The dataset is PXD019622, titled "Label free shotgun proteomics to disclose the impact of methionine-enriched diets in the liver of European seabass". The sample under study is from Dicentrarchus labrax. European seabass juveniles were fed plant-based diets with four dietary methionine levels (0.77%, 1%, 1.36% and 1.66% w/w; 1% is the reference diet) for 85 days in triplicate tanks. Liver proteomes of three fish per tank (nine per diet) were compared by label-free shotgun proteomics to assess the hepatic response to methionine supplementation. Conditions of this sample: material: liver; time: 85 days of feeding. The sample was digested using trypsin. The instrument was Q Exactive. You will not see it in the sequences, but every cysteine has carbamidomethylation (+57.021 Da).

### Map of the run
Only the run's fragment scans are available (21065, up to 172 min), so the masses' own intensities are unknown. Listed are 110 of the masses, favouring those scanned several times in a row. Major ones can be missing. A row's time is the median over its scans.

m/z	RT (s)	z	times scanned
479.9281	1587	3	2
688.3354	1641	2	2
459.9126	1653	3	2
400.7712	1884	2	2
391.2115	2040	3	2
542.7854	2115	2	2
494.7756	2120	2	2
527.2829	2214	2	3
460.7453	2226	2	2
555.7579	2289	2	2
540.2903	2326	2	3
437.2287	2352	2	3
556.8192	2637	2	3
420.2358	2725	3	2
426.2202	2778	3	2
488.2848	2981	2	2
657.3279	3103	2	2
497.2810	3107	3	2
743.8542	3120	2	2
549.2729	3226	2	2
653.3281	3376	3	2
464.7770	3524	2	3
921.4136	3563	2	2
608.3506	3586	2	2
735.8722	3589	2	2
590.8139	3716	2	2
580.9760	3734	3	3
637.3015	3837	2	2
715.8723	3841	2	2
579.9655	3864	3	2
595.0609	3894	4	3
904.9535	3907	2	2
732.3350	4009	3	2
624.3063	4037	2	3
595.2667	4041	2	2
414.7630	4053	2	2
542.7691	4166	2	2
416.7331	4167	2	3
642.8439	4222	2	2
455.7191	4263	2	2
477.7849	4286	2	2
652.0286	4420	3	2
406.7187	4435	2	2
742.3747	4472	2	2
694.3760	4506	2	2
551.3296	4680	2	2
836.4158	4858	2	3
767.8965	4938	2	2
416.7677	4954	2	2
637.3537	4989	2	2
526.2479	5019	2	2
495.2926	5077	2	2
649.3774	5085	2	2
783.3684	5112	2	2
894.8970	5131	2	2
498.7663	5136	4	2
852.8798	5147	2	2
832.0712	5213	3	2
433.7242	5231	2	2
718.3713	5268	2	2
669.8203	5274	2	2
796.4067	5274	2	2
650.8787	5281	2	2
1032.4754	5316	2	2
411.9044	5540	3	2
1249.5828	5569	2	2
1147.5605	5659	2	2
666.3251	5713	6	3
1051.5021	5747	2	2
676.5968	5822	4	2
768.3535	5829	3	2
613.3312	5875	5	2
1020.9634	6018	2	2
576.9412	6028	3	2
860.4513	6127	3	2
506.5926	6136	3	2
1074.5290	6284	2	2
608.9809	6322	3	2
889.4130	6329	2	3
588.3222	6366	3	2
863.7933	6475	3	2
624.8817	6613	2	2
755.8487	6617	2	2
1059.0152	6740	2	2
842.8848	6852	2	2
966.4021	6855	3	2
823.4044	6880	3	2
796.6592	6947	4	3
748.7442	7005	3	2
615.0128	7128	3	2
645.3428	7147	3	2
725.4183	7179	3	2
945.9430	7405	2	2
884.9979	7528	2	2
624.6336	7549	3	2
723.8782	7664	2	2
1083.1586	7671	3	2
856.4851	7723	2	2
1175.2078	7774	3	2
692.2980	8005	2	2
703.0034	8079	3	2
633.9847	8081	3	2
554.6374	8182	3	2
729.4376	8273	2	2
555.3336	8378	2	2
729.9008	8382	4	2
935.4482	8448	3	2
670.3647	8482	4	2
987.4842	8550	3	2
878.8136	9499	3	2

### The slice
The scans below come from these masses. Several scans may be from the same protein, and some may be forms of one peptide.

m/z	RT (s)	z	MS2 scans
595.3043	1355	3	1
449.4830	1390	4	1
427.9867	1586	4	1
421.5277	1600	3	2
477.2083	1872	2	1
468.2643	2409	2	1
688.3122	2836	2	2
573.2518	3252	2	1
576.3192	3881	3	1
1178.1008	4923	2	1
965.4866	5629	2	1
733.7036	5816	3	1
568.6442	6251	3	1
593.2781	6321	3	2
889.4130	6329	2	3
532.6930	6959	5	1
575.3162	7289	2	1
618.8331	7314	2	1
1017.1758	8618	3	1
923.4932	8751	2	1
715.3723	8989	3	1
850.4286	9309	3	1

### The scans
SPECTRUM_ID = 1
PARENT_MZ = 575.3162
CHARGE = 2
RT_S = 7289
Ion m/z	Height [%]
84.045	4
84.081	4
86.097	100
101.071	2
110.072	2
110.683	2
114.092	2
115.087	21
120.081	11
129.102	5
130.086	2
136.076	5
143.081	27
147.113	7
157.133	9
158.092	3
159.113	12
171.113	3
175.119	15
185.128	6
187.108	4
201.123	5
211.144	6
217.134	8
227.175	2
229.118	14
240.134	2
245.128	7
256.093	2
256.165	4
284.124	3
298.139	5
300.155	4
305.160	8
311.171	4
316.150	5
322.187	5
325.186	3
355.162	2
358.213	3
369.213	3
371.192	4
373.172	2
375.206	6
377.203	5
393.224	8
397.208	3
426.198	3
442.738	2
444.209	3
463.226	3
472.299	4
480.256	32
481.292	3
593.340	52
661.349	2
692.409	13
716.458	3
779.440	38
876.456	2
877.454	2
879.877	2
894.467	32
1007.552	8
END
Assignment: AALDSVLSAFR (confidence 99%)
Source protein: Probable D-lactate dehydrogenase, mitochondrial (ldhd, A0A8C4EH09)
What each peak is: y1 at 175.119 | y2 at 322.187 | y3 at 393.224 | y4 at 480.256 | y5 at 593.340 | y6 at 692.409 | y7 at 779.440 | y8 at 894.467 | y9 at 1007.552 | b2 at 143.081 | b3 at 256.165 | b4 at 371.192 | y1-NH3 at 158.092 | y2-NH3 at 305.160 | y4-NH3 at 463.226 | y8-H2O at 876.456 | a2 at 115.087 | int(AL-CO) at 157.133 | int(SV-CO) at 159.113 | int(AL) at 185.128 | int(SV) at 187.108 | int(LS) at 201.123 | int(LD) at 229.118 | int(LDS-H2O) at 298.139 | int(ALD) at 300.155 | int(LDS) at 316.150 | imm L/I at 86.097 | imm F at 120.081 | y8-H2O iso1 at 877.454

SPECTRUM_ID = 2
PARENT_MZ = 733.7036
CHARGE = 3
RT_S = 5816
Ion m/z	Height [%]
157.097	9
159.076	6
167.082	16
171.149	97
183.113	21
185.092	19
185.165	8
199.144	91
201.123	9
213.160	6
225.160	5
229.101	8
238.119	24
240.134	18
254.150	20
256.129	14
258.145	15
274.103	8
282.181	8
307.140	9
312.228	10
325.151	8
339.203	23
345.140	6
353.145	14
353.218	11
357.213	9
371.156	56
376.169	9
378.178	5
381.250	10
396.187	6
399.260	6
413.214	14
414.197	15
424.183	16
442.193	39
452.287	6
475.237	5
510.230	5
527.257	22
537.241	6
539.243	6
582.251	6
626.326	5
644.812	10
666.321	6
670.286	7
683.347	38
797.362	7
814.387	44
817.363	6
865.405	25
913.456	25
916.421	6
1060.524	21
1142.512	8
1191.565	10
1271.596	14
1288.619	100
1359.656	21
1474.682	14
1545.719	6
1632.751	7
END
Assignment: VVISAPSADAPMFVMGVNHEK (confidence 99%)
Source protein: Glyceraldehyde-3-phosphate dehydrogenase (A0A8C4DCF7)
What each peak is: y3 at 413.214 | y4 at 527.257 | y5 at 626.326 | y6 at 683.347 | y7 at 814.387 | y8 at 913.456 | y9 at 1060.524 | y10 at 1191.565 | y11 at 1288.619 | y11++ at 644.812 | y12 at 1359.656 | y13 at 1474.682 | y14 at 1545.719 | y15 at 1632.751 | y16++ at 865.405 | b2 at 199.144 | b3 at 312.228 | b4 at 399.260 | y2-H2O at 258.145 | y3-NH3 at 396.187 | y4-NH3 at 510.230 | y6-NH3 at 666.321 | y7-NH3 at 797.362 | y11-NH3 at 1271.596 | b4-H2O at 381.250 | b5-H2O at 452.287 | a2 at 171.149 | int(GV) at 157.097 | int(SA) at 159.076 | int(PS-H2O) at 167.082 | int(IS-H2O) at 183.113 | int(PS) at 185.092 | int(VI-CO) at 185.165 | int(IS) at 201.123 | int(VI) at 213.160 | int(PM) at 229.101 | int(SAP-H2O) at 238.119 | int(SAP) at 256.129 | int(SAD) at 274.103 | int(SADA) at 345.140 | int(PSAD) at 371.156 | int(PMF) at 376.169 | int(PSADA) at 442.193 | int(PMFV) at 475.237 | int(PSADAP) at 539.243

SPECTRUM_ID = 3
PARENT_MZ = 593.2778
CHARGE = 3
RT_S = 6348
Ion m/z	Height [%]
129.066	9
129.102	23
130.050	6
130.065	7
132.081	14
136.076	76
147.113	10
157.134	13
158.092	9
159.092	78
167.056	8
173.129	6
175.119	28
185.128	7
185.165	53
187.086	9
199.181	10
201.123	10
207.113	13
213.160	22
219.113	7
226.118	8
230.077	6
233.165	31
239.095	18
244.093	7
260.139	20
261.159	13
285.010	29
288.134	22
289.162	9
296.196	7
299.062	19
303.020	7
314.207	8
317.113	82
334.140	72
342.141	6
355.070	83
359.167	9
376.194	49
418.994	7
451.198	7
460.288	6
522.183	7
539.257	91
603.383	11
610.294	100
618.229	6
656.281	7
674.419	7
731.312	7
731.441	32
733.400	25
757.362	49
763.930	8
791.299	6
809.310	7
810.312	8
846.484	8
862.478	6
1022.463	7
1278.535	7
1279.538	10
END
Assignment: LVTWYDNEFAYSNR (confidence 99%)
Source protein: Glyceraldehyde-3-phosphate dehydrogenase (A0A8C4DCF7)
What each peak is: y1 at 175.119 | y2 at 289.162 | y3 at 376.194 | y4 at 539.257 | y5 at 610.294 | y6 at 757.362 | y10 at 1278.535 | b2 at 213.160 | b3 at 314.207 | y1-NH3 at 158.092 | y3-NH3 at 359.167 | b3-H2O at 296.196 | a2 at 185.165 | int(VT-CO) at 173.129 | int(VT) at 201.123 | int(FA) at 219.113 | int(DN) at 230.077 | int(NE) at 244.093 | int(TW-CO) at 260.139 | int(TW) at 288.134 | int(TWY) at 451.198 | int(YDNE) at 522.183 | imm Y at 136.076 | imm W at 159.092 | y10 iso1 at 1279.538

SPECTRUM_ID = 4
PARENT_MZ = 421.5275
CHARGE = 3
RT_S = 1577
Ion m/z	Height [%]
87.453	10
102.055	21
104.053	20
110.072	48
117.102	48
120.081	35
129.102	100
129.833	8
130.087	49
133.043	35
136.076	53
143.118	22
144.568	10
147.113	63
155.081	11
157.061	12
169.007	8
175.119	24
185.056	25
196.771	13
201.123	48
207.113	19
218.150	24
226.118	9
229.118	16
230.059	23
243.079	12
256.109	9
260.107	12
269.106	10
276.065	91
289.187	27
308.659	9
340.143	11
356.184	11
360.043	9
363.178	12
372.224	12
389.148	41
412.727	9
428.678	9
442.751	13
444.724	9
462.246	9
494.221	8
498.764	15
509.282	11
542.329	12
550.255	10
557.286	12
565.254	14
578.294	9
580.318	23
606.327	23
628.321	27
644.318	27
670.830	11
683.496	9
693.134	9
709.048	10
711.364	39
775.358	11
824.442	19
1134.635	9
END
Assignment: VCDLM[Oxidation]AHMAAK (confidence 98%)
Source protein: Glyceraldehyde-3-phosphate dehydrogenase (A0A8C4DCF7)
What each peak is: y1 at 147.113 | y2 at 218.150 | y3 at 289.187 | y5 at 557.286 | y6 at 628.321 | y7 at 775.358 | y8++ at 444.724 | b2 at 260.107 | y1-H2O at 129.102 | y1-NH3 at 130.087 | y2-NH3 at 201.123 | y7-CH4SO at 711.364 | y8-CH4SO at 824.442 | y8-CH4SO++ at 412.727 | int(AHM) at 340.143 | int(CDL) at 389.148 | imm M at 104.053 | imm H at 110.072 | imm C(cam) at 133.043

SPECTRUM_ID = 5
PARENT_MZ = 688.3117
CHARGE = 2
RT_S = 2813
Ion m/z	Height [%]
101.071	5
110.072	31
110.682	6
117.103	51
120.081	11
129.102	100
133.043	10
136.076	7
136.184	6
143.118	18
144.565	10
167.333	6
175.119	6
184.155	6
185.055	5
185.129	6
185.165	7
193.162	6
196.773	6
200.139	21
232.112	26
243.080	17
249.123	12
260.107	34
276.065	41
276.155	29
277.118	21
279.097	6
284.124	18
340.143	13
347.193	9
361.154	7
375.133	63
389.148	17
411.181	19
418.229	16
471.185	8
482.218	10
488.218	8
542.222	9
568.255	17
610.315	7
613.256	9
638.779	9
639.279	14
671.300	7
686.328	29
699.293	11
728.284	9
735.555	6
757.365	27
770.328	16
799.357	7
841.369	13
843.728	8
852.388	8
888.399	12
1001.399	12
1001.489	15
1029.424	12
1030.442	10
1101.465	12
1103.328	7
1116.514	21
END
Assignment: VCDLMAHMAAKE (confidence 99%)
Source protein: Glyceraldehyde-3-phosphate dehydrogenase (A0A8C4DCF7)
What each peak is: y2 at 276.155 | y3 at 347.193 | y4 at 418.229 | y6 at 686.328 | y7 at 757.365 | y8 at 888.399 | y9 at 1001.489 | y10 at 1116.514 | y11++ at 638.779 | b2 at 260.107 | b3 at 375.133 | b4 at 488.218 | b9 at 1029.424 | a2 at 232.112 | int(MAH) at 340.143 | int(CDL) at 389.148 | int(AHMA) at 411.181 | int(MAHM) at 471.185 | imm H at 110.072 | imm C(cam) at 133.043 | y11++ iso1 at 639.279

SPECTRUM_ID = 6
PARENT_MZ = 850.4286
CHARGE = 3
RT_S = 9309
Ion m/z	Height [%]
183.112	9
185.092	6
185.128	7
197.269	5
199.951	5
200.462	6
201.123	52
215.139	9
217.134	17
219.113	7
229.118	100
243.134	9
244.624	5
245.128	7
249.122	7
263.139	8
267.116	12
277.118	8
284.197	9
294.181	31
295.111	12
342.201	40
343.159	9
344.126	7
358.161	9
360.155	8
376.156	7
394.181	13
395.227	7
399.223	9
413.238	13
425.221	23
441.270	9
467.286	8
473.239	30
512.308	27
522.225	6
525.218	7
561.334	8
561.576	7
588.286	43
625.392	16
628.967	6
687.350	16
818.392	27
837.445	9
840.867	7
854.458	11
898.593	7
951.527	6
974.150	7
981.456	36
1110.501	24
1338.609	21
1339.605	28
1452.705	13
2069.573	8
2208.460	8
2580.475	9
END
Assignment: VEIVAINDPFIDLEYMVYMFK (confidence 99%)
Source protein: Glyceraldehyde-3-phosphate dehydrogenase (A0A8C4DCF7)
What each peak is: y2 at 294.181 | y3 at 425.221 | y4 at 588.286 | y5 at 687.350 | y6 at 818.392 | y7 at 981.456 | y8 at 1110.501 | y10 at 1338.609 | b2 at 229.118 | b3 at 342.201 | b4 at 441.270 | b5 at 512.308 | b6 at 625.392 | b8 at 854.458 | a2 at 201.123 | int(AI) at 185.128 | int(EI-CO) at 215.139 | int(PF-CO) at 217.134 | int(EI) at 243.134 | int(PF) at 245.128 | int(VY) at 263.139 | int(YM-CO) at 267.116 | int(IVA) at 284.197 | int(YM) at 295.111 | int(IND) at 343.159 | int(DLE) at 358.161 | int(DPF) at 360.155 | int(YMV) at 394.181 | int(EIVA) at 413.238 | int(DPFI) at 473.239 | int(MVYM) at 525.218 | y10 iso1 at 1339.605

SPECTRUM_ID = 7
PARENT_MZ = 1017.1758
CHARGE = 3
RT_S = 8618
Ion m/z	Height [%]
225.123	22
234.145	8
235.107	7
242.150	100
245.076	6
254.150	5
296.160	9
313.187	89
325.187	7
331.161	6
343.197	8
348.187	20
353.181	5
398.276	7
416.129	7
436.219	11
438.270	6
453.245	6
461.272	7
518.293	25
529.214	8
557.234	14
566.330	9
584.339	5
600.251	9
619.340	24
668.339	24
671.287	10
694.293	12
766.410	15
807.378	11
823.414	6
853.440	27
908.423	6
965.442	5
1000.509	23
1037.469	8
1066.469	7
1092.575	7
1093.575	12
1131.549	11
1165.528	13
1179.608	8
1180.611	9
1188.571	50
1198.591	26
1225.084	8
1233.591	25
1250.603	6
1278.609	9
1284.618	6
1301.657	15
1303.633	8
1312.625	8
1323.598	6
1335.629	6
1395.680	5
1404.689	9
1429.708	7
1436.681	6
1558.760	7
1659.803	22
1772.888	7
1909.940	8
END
Assignment: LQALGTPGTWDHITEQIGMFSFTGLNSK (confidence 99%)
Source protein: Aspartate aminotransferase (got1, A0A8C4F7F1)
What each peak is: y2 at 234.145 | y3 at 348.187 | y4 at 461.272 | y5 at 518.293 | y6 at 619.340 | y7 at 766.410 | y8 at 853.440 | y9 at 1000.509 | y10 at 1131.549 | y11 at 1188.571 | y12 at 1301.657 | y13 at 1429.708 | y14 at 1558.760 | y15 at 1659.803 | y16 at 1772.888 | y17 at 1909.940 | y22++ at 1233.591 | y24++ at 1312.625 | y26++ at 1404.689 | b2 at 242.150 | b3 at 313.187 | b6 at 584.339 | y3-NH3 at 331.161 | y12-NH3 at 1284.618 | y22-NH3++ at 1225.084 | y26-H2O++ at 1395.680 | b2-NH3 at 225.123 | b3-NH3 at 296.160 | b6-H2O at 566.330 | int(FS) at 235.107 | int(ALGT) at 343.197 | int(PGTWD) at 557.234 | int(PGTWDH) at 694.293

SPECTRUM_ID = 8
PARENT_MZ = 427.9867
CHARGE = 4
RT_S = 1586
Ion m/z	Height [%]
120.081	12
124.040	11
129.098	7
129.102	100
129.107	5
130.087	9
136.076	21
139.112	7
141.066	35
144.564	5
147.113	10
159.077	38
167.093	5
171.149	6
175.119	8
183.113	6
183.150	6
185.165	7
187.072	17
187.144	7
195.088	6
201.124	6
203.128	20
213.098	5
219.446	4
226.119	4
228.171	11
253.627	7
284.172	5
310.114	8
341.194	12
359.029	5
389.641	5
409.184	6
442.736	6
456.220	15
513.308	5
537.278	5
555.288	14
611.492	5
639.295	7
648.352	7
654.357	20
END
Assignment: GEVKVEGDKLVVDGHK (confidence 99%)
Source protein: Glyceraldehyde-3-phosphate dehydrogenase (A0A8C4DCF7)
What each peak is: y1 at 147.113 | y2 at 284.172 | y3 at 341.194 | y4 at 456.220 | y5 at 555.288 | y6 at 654.357 | y12++ at 648.352 | b2 at 187.072 | b5 at 513.308 | y1-H2O at 129.102 | y1-NH3 at 130.087 | y5-H2O at 537.278 | a2 at 159.077 | int(DGH) at 310.114 | int(VDGH) at 409.184

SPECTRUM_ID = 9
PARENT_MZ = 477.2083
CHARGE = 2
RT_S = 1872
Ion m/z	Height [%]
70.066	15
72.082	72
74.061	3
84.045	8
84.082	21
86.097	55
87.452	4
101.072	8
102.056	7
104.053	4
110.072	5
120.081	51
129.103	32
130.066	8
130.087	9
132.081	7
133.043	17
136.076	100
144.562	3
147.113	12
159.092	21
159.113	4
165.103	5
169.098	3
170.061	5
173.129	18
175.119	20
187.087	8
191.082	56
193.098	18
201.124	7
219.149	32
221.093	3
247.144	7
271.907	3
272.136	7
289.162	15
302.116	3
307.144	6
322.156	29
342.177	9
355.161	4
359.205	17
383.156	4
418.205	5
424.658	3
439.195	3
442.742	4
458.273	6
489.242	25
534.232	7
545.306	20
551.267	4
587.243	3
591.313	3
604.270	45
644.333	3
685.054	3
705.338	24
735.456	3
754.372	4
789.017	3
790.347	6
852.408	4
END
Assignment: YWDAENR (confidence 99%)
Source protein: Aspartate aminotransferase (got1, A0A8C4F7F1)
What each peak is: y1 at 175.119 | y2 at 289.162 | y3 at 418.205 | y4 at 489.242 | y5 at 604.270 | y6 at 790.347 | y2-NH3 at 272.136 | y5-NH3 at 587.243 | a2 at 322.156 | imm E-H2O at 84.045 | imm E at 102.056 | imm Y at 136.076 | imm W at 159.092

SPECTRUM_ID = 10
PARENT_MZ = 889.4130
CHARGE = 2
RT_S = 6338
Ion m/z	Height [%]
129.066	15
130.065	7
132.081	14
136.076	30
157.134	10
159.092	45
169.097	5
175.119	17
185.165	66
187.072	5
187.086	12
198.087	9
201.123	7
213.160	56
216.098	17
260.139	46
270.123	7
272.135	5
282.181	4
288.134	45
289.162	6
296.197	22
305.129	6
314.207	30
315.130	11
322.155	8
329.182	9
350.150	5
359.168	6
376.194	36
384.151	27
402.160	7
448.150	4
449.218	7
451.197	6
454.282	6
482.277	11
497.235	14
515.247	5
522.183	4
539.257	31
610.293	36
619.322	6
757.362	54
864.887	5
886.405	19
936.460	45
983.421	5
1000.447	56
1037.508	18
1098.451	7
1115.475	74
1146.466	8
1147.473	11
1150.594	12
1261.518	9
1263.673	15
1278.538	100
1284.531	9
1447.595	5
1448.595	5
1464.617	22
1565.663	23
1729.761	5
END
Same neutral mass as scan 3, in a different charge state and at about the same time. The peaks in common include that scan's b3, y1, y2, y3, y4, y5, y6 and y10.
Assignment: LVTWYDNEFAYSNR (confidence 99%)
Source protein: Glyceraldehyde-3-phosphate dehydrogenase (A0A8C4DCF7)
What each peak is: y1 at 175.119 | y2 at 289.162 | y3 at 376.194 | y4 at 539.257 | y5 at 610.293 | y6 at 757.362 | y7 at 886.405 | y8 at 1000.447 | y9 at 1115.475 | y10 at 1278.538 | y11 at 1464.617 | y12 at 1565.663 | b2 at 213.160 | b3 at 314.207 | y2-NH3 at 272.135 | y3-NH3 at 359.168 | y8-NH3 at 983.421 | y9-NH3 at 1098.451 | y10-NH3 at 1261.518 | y11-NH3 at 1447.595 | b3-H2O at 296.197 | b4-H2O at 482.277 | a2 at 185.165 | int(VT) at 201.123 | int(TW-CO) at 260.139 | int(TW-H2O) at 270.123 | int(TW) at 288.134 | int(WY-CO) at 322.155 | int(WY) at 350.150 | int(TWY) at 451.197 | int(YDNE) at 522.183 | imm Y at 136.076 | imm W at 159.092 | y11-NH3 iso1 at 1448.595

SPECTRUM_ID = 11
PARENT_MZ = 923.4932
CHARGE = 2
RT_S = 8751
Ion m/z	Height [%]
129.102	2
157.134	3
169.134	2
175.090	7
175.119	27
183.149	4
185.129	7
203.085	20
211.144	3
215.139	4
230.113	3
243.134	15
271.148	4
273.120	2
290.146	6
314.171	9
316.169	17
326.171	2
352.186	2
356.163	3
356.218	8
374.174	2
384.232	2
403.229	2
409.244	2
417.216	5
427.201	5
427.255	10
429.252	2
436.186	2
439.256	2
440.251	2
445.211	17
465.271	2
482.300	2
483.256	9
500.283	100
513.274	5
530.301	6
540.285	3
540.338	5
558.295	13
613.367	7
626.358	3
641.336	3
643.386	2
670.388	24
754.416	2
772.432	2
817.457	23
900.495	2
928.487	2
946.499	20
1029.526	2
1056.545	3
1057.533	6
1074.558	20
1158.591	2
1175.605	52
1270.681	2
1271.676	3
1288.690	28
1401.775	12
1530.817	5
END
Assignment: MALELLTQEFGIPIDR (confidence 99%)
Source protein: Alanine--tRNA ligase (AARS, A0A8P4FW16)
What each peak is: y1 at 175.119 | y2 at 290.146 | y3 at 403.229 | y4 at 500.283 | y5 at 613.367 | y6 at 670.388 | y7 at 817.457 | y8 at 946.499 | y9 at 1074.558 | y10 at 1175.605 | y11 at 1288.690 | y12 at 1401.775 | y13 at 1530.817 | b2 at 203.085 | b3 at 316.169 | b4 at 445.211 | b5 at 558.295 | b7 at 772.432 | b9 at 1029.526 | y2-NH3 at 273.120 | y4-NH3 at 483.256 | y8-H2O at 928.487 | y9-H2O at 1056.545 | y9-NH3 at 1057.533 | y11-H2O at 1270.681 | b4-H2O at 427.201 | b5-H2O at 540.285 | b7-H2O at 754.416 | b10-H2O at 1158.591 | a2 at 175.090 | a4 at 417.216 | a5 at 530.301 | int(AL-CO) at 157.134 | int(IP-CO) at 183.149 | int(AL) at 185.129 | int(IP) at 211.144 | int(LT) at 215.139 | int(TQ) at 230.113 | int(LE) at 243.134 | int(ALE) at 314.171 | int(PID) at 326.171 | int(LEL) at 356.218 | int(ALEL) at 427.255 | int(IPID) at 439.256 | y11-H2O iso1 at 1271.676

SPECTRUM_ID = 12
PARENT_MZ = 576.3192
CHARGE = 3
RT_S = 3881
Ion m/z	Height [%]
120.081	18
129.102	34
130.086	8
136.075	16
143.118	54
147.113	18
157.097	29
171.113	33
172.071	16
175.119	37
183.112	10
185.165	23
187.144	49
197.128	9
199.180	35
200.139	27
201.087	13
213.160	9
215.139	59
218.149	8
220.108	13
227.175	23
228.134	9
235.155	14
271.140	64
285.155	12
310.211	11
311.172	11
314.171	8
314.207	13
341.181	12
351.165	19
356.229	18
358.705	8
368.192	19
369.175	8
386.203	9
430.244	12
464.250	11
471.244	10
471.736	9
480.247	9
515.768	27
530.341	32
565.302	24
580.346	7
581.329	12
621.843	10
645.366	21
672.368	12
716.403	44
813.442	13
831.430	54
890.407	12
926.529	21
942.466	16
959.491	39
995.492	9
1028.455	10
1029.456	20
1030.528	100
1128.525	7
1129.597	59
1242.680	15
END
Assignment: VGNLTIVAQDADNLKR (confidence 99%)
Source protein: Aspartate aminotransferase (got1, A0A8C4F7F1)
What each peak is: y1 at 175.119 | y4 at 530.341 | y5 at 645.366 | y6 at 716.403 | y6++ at 358.705 | y7 at 831.430 | y8 at 959.491 | y8++ at 480.247 | y9 at 1030.528 | y9++ at 515.768 | y10 at 1129.597 | y10++ at 565.302 | y11 at 1242.680 | y11++ at 621.843 | y12++ at 672.368 | b2 at 157.097 | b3 at 271.140 | y3-NH3++ at 200.139 | y8-NH3 at 942.466 | y8-H2O++ at 471.244 | y8-NH3++ at 471.736 | b6-H2O at 580.346 | b6-NH3 at 581.329 | a2 at 129.102 | int(VA-CO) at 143.118 | int(VA) at 171.113 | int(GN) at 172.071 | int(IV-CO) at 185.165 | int(LT-CO) at 187.144 | int(LT-H2O) at 197.128 | int(IV) at 213.160 | int(LT) at 215.139 | int(NL) at 228.134 | int(GNL) at 285.155 | int(TIV) at 314.207 | int(NLK) at 356.229 | int(GNLT) at 386.203

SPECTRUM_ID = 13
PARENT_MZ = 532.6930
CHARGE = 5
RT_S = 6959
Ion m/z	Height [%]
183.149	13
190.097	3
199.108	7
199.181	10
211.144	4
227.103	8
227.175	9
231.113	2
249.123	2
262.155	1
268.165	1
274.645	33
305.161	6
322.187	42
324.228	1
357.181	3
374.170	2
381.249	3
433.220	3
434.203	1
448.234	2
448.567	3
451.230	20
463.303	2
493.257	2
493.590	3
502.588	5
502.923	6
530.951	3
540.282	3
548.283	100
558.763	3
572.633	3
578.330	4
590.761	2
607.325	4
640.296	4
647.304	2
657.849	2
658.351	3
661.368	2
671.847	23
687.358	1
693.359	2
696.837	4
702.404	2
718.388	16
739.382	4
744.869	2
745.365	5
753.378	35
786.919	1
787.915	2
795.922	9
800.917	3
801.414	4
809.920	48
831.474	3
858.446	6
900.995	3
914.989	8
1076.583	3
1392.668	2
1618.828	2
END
Assignment: IIVHDDRLNHEYLPILGLPEFR (confidence 99%)
Source protein: Aspartate aminotransferase (got1, A0A8C4F7F1)
What each peak is: y2 at 322.187 | y3 at 451.230 | y4 at 548.283 | y4++ at 274.645 | y5 at 661.368 | y6 at 718.388 | y7 at 831.474 | b2 at 227.175 | b4 at 463.303 | b5 at 578.330 | b6 at 693.359 | b9 at 1076.583 | b10++ at 607.325 | b11++ at 671.847 | b11+++ at 448.234 | b12++ at 753.378 | b12+++ at 502.588 | b13 at 1618.828 | b13++ at 809.920 | b13+++ at 540.282 | b14++ at 858.446 | b14+++ at 572.633 | b15++ at 914.989 | y2-NH3 at 305.161 | y3-H2O at 433.220 | y3-NH3 at 434.203 | b12-NH3++ at 744.869 | b13-H2O++ at 800.917 | b13-NH3++ at 801.414 | a2 at 199.181 | int(LP-CO) at 183.149 | int(PE-CO) at 199.108 | int(LP) at 211.144 | int(PE) at 227.103 | int(GLP) at 268.165 | int(LPI) at 324.228 | int(PEF) at 374.170 | int(PILG) at 381.249 | b11+++ iso1 at 448.567 | b12+++ iso1 at 502.923

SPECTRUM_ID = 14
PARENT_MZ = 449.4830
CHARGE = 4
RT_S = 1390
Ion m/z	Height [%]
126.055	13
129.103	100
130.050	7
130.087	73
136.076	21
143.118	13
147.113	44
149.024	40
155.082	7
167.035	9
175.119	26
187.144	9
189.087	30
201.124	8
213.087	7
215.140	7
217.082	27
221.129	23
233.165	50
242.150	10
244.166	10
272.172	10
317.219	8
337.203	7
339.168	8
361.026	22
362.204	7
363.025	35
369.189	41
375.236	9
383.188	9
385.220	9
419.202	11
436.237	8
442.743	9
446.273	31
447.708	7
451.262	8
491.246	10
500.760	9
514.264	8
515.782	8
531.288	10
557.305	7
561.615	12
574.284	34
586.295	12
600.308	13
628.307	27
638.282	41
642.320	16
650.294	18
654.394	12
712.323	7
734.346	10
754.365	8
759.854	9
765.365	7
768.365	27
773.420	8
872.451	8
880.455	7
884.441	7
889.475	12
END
Assignment: IDRENHELDRAEGLK (confidence 99%)
Source protein: small monomeric GTPase (RAB18, E6ZI64)
What each peak is: y1 at 147.113 | y3 at 317.219 | y6++ at 337.203 | y8++ at 451.262 | y9++ at 515.782 | b3 at 385.220 | b4 at 514.264 | b5 at 628.307 | b6 at 765.365 | b6++ at 383.188 | b7++ at 447.708 | b13++ at 768.365 | y1-H2O at 129.103 | y1-NH3 at 130.087 | y8-NH3++ at 442.743 | b13-NH3++ at 759.854 | a2 at 201.124 | a5 at 600.308

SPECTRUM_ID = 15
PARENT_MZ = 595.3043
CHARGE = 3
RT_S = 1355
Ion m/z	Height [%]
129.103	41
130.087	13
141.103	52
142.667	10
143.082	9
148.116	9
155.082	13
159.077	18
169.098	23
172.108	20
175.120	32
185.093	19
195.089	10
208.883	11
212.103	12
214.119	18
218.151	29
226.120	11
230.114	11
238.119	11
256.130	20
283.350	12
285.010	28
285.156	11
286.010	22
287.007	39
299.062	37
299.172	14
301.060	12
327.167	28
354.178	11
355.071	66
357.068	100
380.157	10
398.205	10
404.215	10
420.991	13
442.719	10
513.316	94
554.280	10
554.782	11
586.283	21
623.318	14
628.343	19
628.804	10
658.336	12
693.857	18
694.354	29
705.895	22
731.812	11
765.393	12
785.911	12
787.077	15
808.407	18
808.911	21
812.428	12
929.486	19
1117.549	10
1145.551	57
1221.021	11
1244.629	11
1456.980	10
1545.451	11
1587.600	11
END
Assignment: APSAAAAVSEGSRPQGEAK (confidence 99%)
Source protein: Proline-rich coiled-coil 2C (prrc2c, A0A8C4DJP4)
What each peak is: y2 at 218.151 | y4 at 404.215 | y9 at 929.486 | y11 at 1145.551 | y12 at 1244.629 | y13++ at 658.336 | y14++ at 693.857 | y17++ at 808.407 | b2 at 169.098 | b3 at 256.130 | b4 at 327.167 | b5 at 398.205 | y1-H2O at 129.103 | y1-NH3 at 130.087 | b3-H2O at 238.119 | a2 at 141.103 | a4 at 299.172 | int(SAA-H2O) at 212.103 | int(AAA) at 214.119 | int(SAA) at 230.114 | int(AAAA) at 285.156 | y14++ iso1 at 694.354 | y17++ iso1 at 808.911

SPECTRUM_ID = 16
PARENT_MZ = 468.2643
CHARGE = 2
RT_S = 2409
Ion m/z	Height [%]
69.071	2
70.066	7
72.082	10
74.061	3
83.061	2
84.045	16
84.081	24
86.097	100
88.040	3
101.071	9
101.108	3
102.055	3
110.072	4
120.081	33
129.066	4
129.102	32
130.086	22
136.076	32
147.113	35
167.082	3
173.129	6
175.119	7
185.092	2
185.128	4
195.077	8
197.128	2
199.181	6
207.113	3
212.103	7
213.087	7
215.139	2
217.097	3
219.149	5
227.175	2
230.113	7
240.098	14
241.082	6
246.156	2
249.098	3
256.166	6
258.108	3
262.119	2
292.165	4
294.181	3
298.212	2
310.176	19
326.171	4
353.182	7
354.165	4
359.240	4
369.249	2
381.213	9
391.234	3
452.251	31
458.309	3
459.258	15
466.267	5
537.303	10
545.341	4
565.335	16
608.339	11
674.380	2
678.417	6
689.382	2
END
Assignment: QEIIAAYK (confidence 99%)
Source protein: Annexin (anxa6, A0A8C4HNU9)
What each peak is: y1 at 147.113 | y2 at 310.176 | y3 at 381.213 | y4 at 452.251 | y5 at 565.335 | y6 at 678.417 | b2 at 258.108 | y1-H2O at 129.102 | y1-NH3 at 130.086 | y2-H2O at 292.165 | b2-H2O at 240.098 | b2-NH3 at 241.082 | b3-H2O at 353.182 | b3-NH3 at 354.165 | b4-H2O at 466.267 | b5-H2O at 537.303 | b6-H2O at 608.339 | a1 at 101.071 | a2 at 230.113 | precursor-H2O++ at 459.258 | int(IA) at 185.128 | int(II-CO) at 199.181 | int(II) at 227.175 | int(IAA) at 256.166 | int(IIA) at 298.212 | int(IIAA) at 369.249 | imm E-H2O at 84.045 | imm K-NH3 at 84.081 | imm L/I at 86.097 | imm K at 101.108 | imm E at 102.055 | imm Y at 136.076

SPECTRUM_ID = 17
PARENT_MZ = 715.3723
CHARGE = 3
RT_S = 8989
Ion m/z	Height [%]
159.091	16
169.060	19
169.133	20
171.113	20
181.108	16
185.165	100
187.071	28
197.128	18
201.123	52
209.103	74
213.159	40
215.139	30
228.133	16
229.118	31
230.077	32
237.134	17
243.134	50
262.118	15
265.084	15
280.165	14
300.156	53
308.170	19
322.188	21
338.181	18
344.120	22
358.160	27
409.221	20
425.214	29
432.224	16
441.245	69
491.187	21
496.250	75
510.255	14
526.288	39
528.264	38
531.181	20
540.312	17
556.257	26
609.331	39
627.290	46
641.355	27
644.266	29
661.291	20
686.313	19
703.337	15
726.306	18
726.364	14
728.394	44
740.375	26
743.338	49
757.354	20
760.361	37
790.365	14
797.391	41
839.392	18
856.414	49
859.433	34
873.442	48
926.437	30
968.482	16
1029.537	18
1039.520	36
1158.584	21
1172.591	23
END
Assignment: VINDNFGIIEGLMSTVHAIT (confidence 99%)
Source protein: Glyceraldehyde-3-phosphate dehydrogenase (A0A8C4DCF7)
What each peak is: y4 at 441.245 | y5 at 540.312 | y6 at 641.355 | y7 at 728.394 | y8 at 859.433 | y10 at 1029.537 | y11 at 1158.584 | b2 at 213.159 | b6 at 703.337 | b7 at 760.361 | b8 at 873.442 | b11 at 1172.591 | y2-H2O at 215.139 | b6-NH3 at 686.313 | b7-NH3 at 743.338 | b8-NH3 at 856.414 | a2 at 185.165 | int(IEG) at 300.156 | int(VHA) at 308.170 | int(HAI) at 322.188 | int(TVH) at 338.181 | int(NDN) at 344.120 | int(TVHA) at 409.221 | int(STVH) at 425.214 | int(NFGI) at 432.224 | int(NDNF) at 491.187

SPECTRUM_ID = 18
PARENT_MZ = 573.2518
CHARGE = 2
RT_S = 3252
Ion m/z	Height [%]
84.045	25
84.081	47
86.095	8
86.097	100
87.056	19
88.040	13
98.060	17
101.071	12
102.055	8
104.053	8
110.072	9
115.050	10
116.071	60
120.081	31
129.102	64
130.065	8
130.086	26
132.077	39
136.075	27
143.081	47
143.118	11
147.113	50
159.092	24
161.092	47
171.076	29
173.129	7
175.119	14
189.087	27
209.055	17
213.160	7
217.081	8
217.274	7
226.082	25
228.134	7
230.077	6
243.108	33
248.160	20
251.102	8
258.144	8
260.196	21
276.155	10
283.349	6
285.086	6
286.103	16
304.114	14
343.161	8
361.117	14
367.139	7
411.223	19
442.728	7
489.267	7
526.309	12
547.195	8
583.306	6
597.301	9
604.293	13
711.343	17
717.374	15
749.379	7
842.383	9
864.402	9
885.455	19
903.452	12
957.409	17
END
Assignment: STDMNWYTK (confidence 99%)
Source protein: Ubiquinone biosynthesis protein (coq9, A0A8C4GNW8)
What each peak is: y1 at 147.113 | y2 at 248.160 | y3 at 411.223 | y4 at 597.301 | y5 at 711.343 | y6 at 842.383 | y7 at 957.409 | b2 at 189.087 | b3 at 304.114 | y1-H2O at 129.102 | y1-NH3 at 130.086 | b2-H2O at 171.076 | b3-H2O at 286.103 | a2 at 161.092 | int(DMN) at 361.117 | int(DMNW) at 547.195 | imm K-NH3 at 84.081 | imm N at 87.056 | imm D at 88.040 | imm M at 104.053 | imm Y at 136.075 | imm W at 159.092
Likely also present: NQWIDNVEK (2+), giving b2 at 243.108 | y2 at 276.155 | y4 at 489.267 | y5 at 604.293 | y6 at 717.374 | y7 at 903.452

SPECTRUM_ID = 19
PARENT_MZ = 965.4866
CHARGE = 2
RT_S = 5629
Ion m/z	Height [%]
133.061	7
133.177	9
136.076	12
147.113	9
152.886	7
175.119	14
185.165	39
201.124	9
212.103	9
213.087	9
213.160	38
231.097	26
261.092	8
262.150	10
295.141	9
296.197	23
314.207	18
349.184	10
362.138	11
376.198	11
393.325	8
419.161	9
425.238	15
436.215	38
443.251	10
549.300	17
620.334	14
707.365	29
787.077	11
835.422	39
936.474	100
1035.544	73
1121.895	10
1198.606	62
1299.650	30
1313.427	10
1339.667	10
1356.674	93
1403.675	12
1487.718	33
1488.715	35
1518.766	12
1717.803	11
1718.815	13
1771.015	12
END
Assignment: LVTEMGTYVTQSALSSSR (confidence 99%)
Source protein: Coatomer subunit beta (copb1, A0A8C4H7M8)
What each peak is: y1 at 175.119 | y2 at 262.150 | y3 at 349.184 | y4 at 436.215 | y5 at 549.300 | y6 at 620.334 | y7 at 707.365 | y8 at 835.422 | y9 at 936.474 | y10 at 1035.544 | y11 at 1198.606 | y12 at 1299.650 | y13 at 1356.674 | y14 at 1487.718 | y16 at 1717.803 | b2 at 213.160 | b3 at 314.207 | b4 at 443.251 | b3-H2O at 296.197 | b4-H2O at 425.238 | a2 at 185.165 | int(VT) at 201.124 | int(TE-H2O) at 213.087 | int(TE) at 231.097 | int(EM) at 261.092 | int(TEM) at 362.138 | int(TEMG) at 419.161 | imm Y at 136.076 | y14 iso1 at 1488.715 | y16 iso1 at 1718.815

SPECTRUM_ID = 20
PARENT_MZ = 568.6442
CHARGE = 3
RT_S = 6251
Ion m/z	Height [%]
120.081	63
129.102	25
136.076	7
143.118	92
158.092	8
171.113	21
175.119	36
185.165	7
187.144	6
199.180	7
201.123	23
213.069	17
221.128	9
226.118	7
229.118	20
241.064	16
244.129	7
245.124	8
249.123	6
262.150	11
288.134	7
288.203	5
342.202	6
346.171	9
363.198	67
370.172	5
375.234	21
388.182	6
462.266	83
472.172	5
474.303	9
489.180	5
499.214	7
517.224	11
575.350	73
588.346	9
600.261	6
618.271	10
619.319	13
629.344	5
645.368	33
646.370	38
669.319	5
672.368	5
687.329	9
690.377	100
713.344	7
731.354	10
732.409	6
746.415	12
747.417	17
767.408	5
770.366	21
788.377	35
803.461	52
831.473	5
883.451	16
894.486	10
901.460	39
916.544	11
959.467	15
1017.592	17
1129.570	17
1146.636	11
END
Assignment: GIGSDKETILDLVTSR (confidence 99%)
Source protein: Annexin (anxa6, A0A8C4HNU9)
What each peak is: y1 at 175.119 | y2 at 262.150 | y3 at 363.198 | y4 at 462.266 | y5 at 575.350 | y6 at 690.377 | y7 at 803.461 | y8 at 916.544 | y9 at 1017.592 | y10 at 1146.636 | y14++ at 767.408 | b2 at 171.113 | b7 at 687.329 | b8 at 788.377 | b9 at 901.460 | b11 at 1129.570 | y1-NH3 at 158.092 | y2-NH3 at 245.124 | y3-NH3 at 346.171 | y6-H2O at 672.368 | b7-H2O at 669.319 | b8-H2O at 770.366 | b9-H2O at 883.451 | a2 at 143.118 | int(VT) at 201.123 | int(LD) at 229.118 | int(DK) at 244.129 | int(ILD) at 342.202 | int(GSDK) at 388.182

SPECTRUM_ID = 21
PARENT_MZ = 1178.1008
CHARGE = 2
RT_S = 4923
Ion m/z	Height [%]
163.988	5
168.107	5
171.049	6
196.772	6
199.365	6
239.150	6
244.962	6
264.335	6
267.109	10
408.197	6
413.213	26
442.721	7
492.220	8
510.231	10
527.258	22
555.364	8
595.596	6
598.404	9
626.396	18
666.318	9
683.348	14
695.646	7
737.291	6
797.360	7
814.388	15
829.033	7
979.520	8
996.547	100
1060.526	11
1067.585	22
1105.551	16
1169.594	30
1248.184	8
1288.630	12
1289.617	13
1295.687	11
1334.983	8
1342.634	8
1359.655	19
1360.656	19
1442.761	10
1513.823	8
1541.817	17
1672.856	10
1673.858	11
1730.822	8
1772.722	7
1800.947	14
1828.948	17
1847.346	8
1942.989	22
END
Relative to scan 2, the neutral mass is about 156.10 Da heavier. Shared peaks include that scan's y3, y4, y6, y7, y9, y11 and y12. Shifted by that mass: scan 2's b4 to 555.364 (b5 here).
Assignment: RVVISAPSADAPMFVMGVNHEK (confidence 90%)
Source protein: Glyceraldehyde-3-phosphate dehydrogenase (A0A8C4DCF7)
What each peak is: y3 at 413.213 | y4 at 527.258 | y6 at 683.348 | y7 at 814.388 | y9 at 1060.526 | y11 at 1288.630 | y12 at 1359.655 | b5 at 555.364 | b6 at 626.396 | b10 at 996.547 | b11 at 1067.585 | b13 at 1295.687 | b14 at 1442.761 | b15 at 1541.817 | b16 at 1672.856 | b18 at 1828.948 | b19 at 1942.989 | y4-NH3 at 510.231 | y6-NH3 at 666.318 | y7-NH3 at 797.360 | y12-NH3 at 1342.634 | b2-NH3 at 239.150 | b10-NH3 at 979.520 | a6 at 598.404 | a15 at 1513.823 | a18 at 1800.947 | precursor-NH3++ at 1169.594 | int(HE) at 267.109 | int(GVNH) at 408.197 | y12 iso1 at 1360.656 | b16 iso1 at 1673.858

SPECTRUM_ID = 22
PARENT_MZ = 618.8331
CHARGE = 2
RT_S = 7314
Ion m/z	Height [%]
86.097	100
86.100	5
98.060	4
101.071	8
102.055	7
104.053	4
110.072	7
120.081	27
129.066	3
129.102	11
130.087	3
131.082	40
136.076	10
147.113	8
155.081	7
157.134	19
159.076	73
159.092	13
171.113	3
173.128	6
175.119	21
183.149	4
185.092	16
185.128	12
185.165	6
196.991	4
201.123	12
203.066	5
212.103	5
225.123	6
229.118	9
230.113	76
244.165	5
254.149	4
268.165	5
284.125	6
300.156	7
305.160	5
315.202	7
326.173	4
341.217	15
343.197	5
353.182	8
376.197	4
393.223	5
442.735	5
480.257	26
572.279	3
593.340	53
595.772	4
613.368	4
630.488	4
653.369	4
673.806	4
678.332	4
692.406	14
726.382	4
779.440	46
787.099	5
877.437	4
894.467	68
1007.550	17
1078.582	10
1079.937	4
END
Relative to scan 1, this peptide measures about 87.03 Da heavier. Shared peaks include scan 1's y1, y3, y4, y5, y6, y7, y8 and y9. Moved by the same mass: that scan's b2 to 230.113 (b3 here), b3 to 343.197 (b4 here).
Assignment: SAALDSVLSAFR (confidence 99%)
Source protein: Probable D-lactate dehydrogenase, mitochondrial (ldhd, A0A8C4EH09)
What each peak is: y1 at 175.119 | y3 at 393.223 | y4 at 480.257 | y5 at 593.340 | y6 at 692.406 | y7 at 779.440 | y8 at 894.467 | y9 at 1007.550 | y10 at 1078.582 | b2 at 159.076 | b3 at 230.113 | b4 at 343.197 | y2-NH3 at 305.160 | y3-NH3 at 376.197 | y8-NH3 at 877.437 | b3-H2O at 212.103 | a2 at 131.082 | a4 at 315.202 | int(AL-CO) at 157.134 | int(LS-CO) at 173.128 | int(AL) at 185.128 | int(LS) at 201.123 | int(DS) at 203.066 | int(LD) at 229.118 | int(ALD) at 300.156 | imm L/I at 86.097 | imm F at 120.081

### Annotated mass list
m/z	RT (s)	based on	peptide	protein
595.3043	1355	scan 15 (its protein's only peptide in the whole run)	APSAAAAVSEGSRPQGEAK	prrc2c (rests on one peptide)
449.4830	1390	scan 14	IDRENHELDRAEGLK	RAB18
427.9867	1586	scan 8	GEVKVEGDKLVVDGHK	Glyceraldehyde-3-phosphate dehydrogenase (A0A8C4DCF7)
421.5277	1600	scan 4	VCDLM[Oxidation]AHMAAK	Glyceraldehyde-3-phosphate dehydrogenase (A0A8C4DCF7)
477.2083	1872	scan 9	YWDAENR	got1
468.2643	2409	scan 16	QEIIAAYK	anxa6
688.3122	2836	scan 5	VCDLMAHMAAKE	Glyceraldehyde-3-phosphate dehydrogenase (A0A8C4DCF7)
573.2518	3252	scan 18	STDMNWYTK	coq9
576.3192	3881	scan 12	VGNLTIVAQDADNLKR	got1
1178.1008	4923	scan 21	RVVISAPSADAPMFVMGVNHEK	Glyceraldehyde-3-phosphate dehydrogenase (A0A8C4DCF7)
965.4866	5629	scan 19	LVTEMGTYVTQSALSSSR	copb1
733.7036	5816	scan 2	VVISAPSADAPMFVMGVNHEK	Glyceraldehyde-3-phosphate dehydrogenase (A0A8C4DCF7)
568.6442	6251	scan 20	GIGSDKETILDLVTSR	anxa6
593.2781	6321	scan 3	LVTWYDNEFAYSNR	Glyceraldehyde-3-phosphate dehydrogenase (A0A8C4DCF7)
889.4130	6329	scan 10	LVTWYDNEFAYSNR	Glyceraldehyde-3-phosphate dehydrogenase (A0A8C4DCF7)
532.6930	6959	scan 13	IIVHDDRLNHEYLPILGLPEFR	got1
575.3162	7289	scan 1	AALDSVLSAFR	ldhd
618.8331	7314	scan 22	SAALDSVLSAFR	ldhd
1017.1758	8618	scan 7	LQALGTPGTWDHITEQIGMFSFTGLNSK	got1
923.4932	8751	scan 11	MALELLTQEFGIPIDR	AARS
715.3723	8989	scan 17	VINDNFGIIEGLMSTVHAIT	Glyceraldehyde-3-phosphate dehydrogenase (A0A8C4DCF7)
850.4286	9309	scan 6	VEIVAINDPFIDLEYMVYMFK	Glyceraldehyde-3-phosphate dehydrogenase (A0A8C4DCF7)

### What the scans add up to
- Scans 1 and 22: 2 peptides of Probable D-lactate dehydrogenase, mitochondrial (ldhd, A0A8C4EH09). These scans cover residues 32-43 of its 496 residues.
- Scans 2, 3, 4, 5, 6, 8, 10, 17 and 21: 8 peptides of Glyceraldehyde-3-phosphate dehydrogenase (A0A8C4DCF7). These scans cover residues 57-77, 87-102, 147-168, 192-211 and 339-364 of its 364 residues.
- Scans 7, 9, 12 and 13: 4 peptides of Aspartate aminotransferase (got1, A0A8C4F7F1). These scans cover residues 63-84, 164-170, 271-286 and 345-372 of its 416 residues.
- Scans 16 and 20: 2 peptides of Annexin (anxa6, A0A8C4HNU9). These scans cover residues 37-52 and 58-65 of its 669 residues.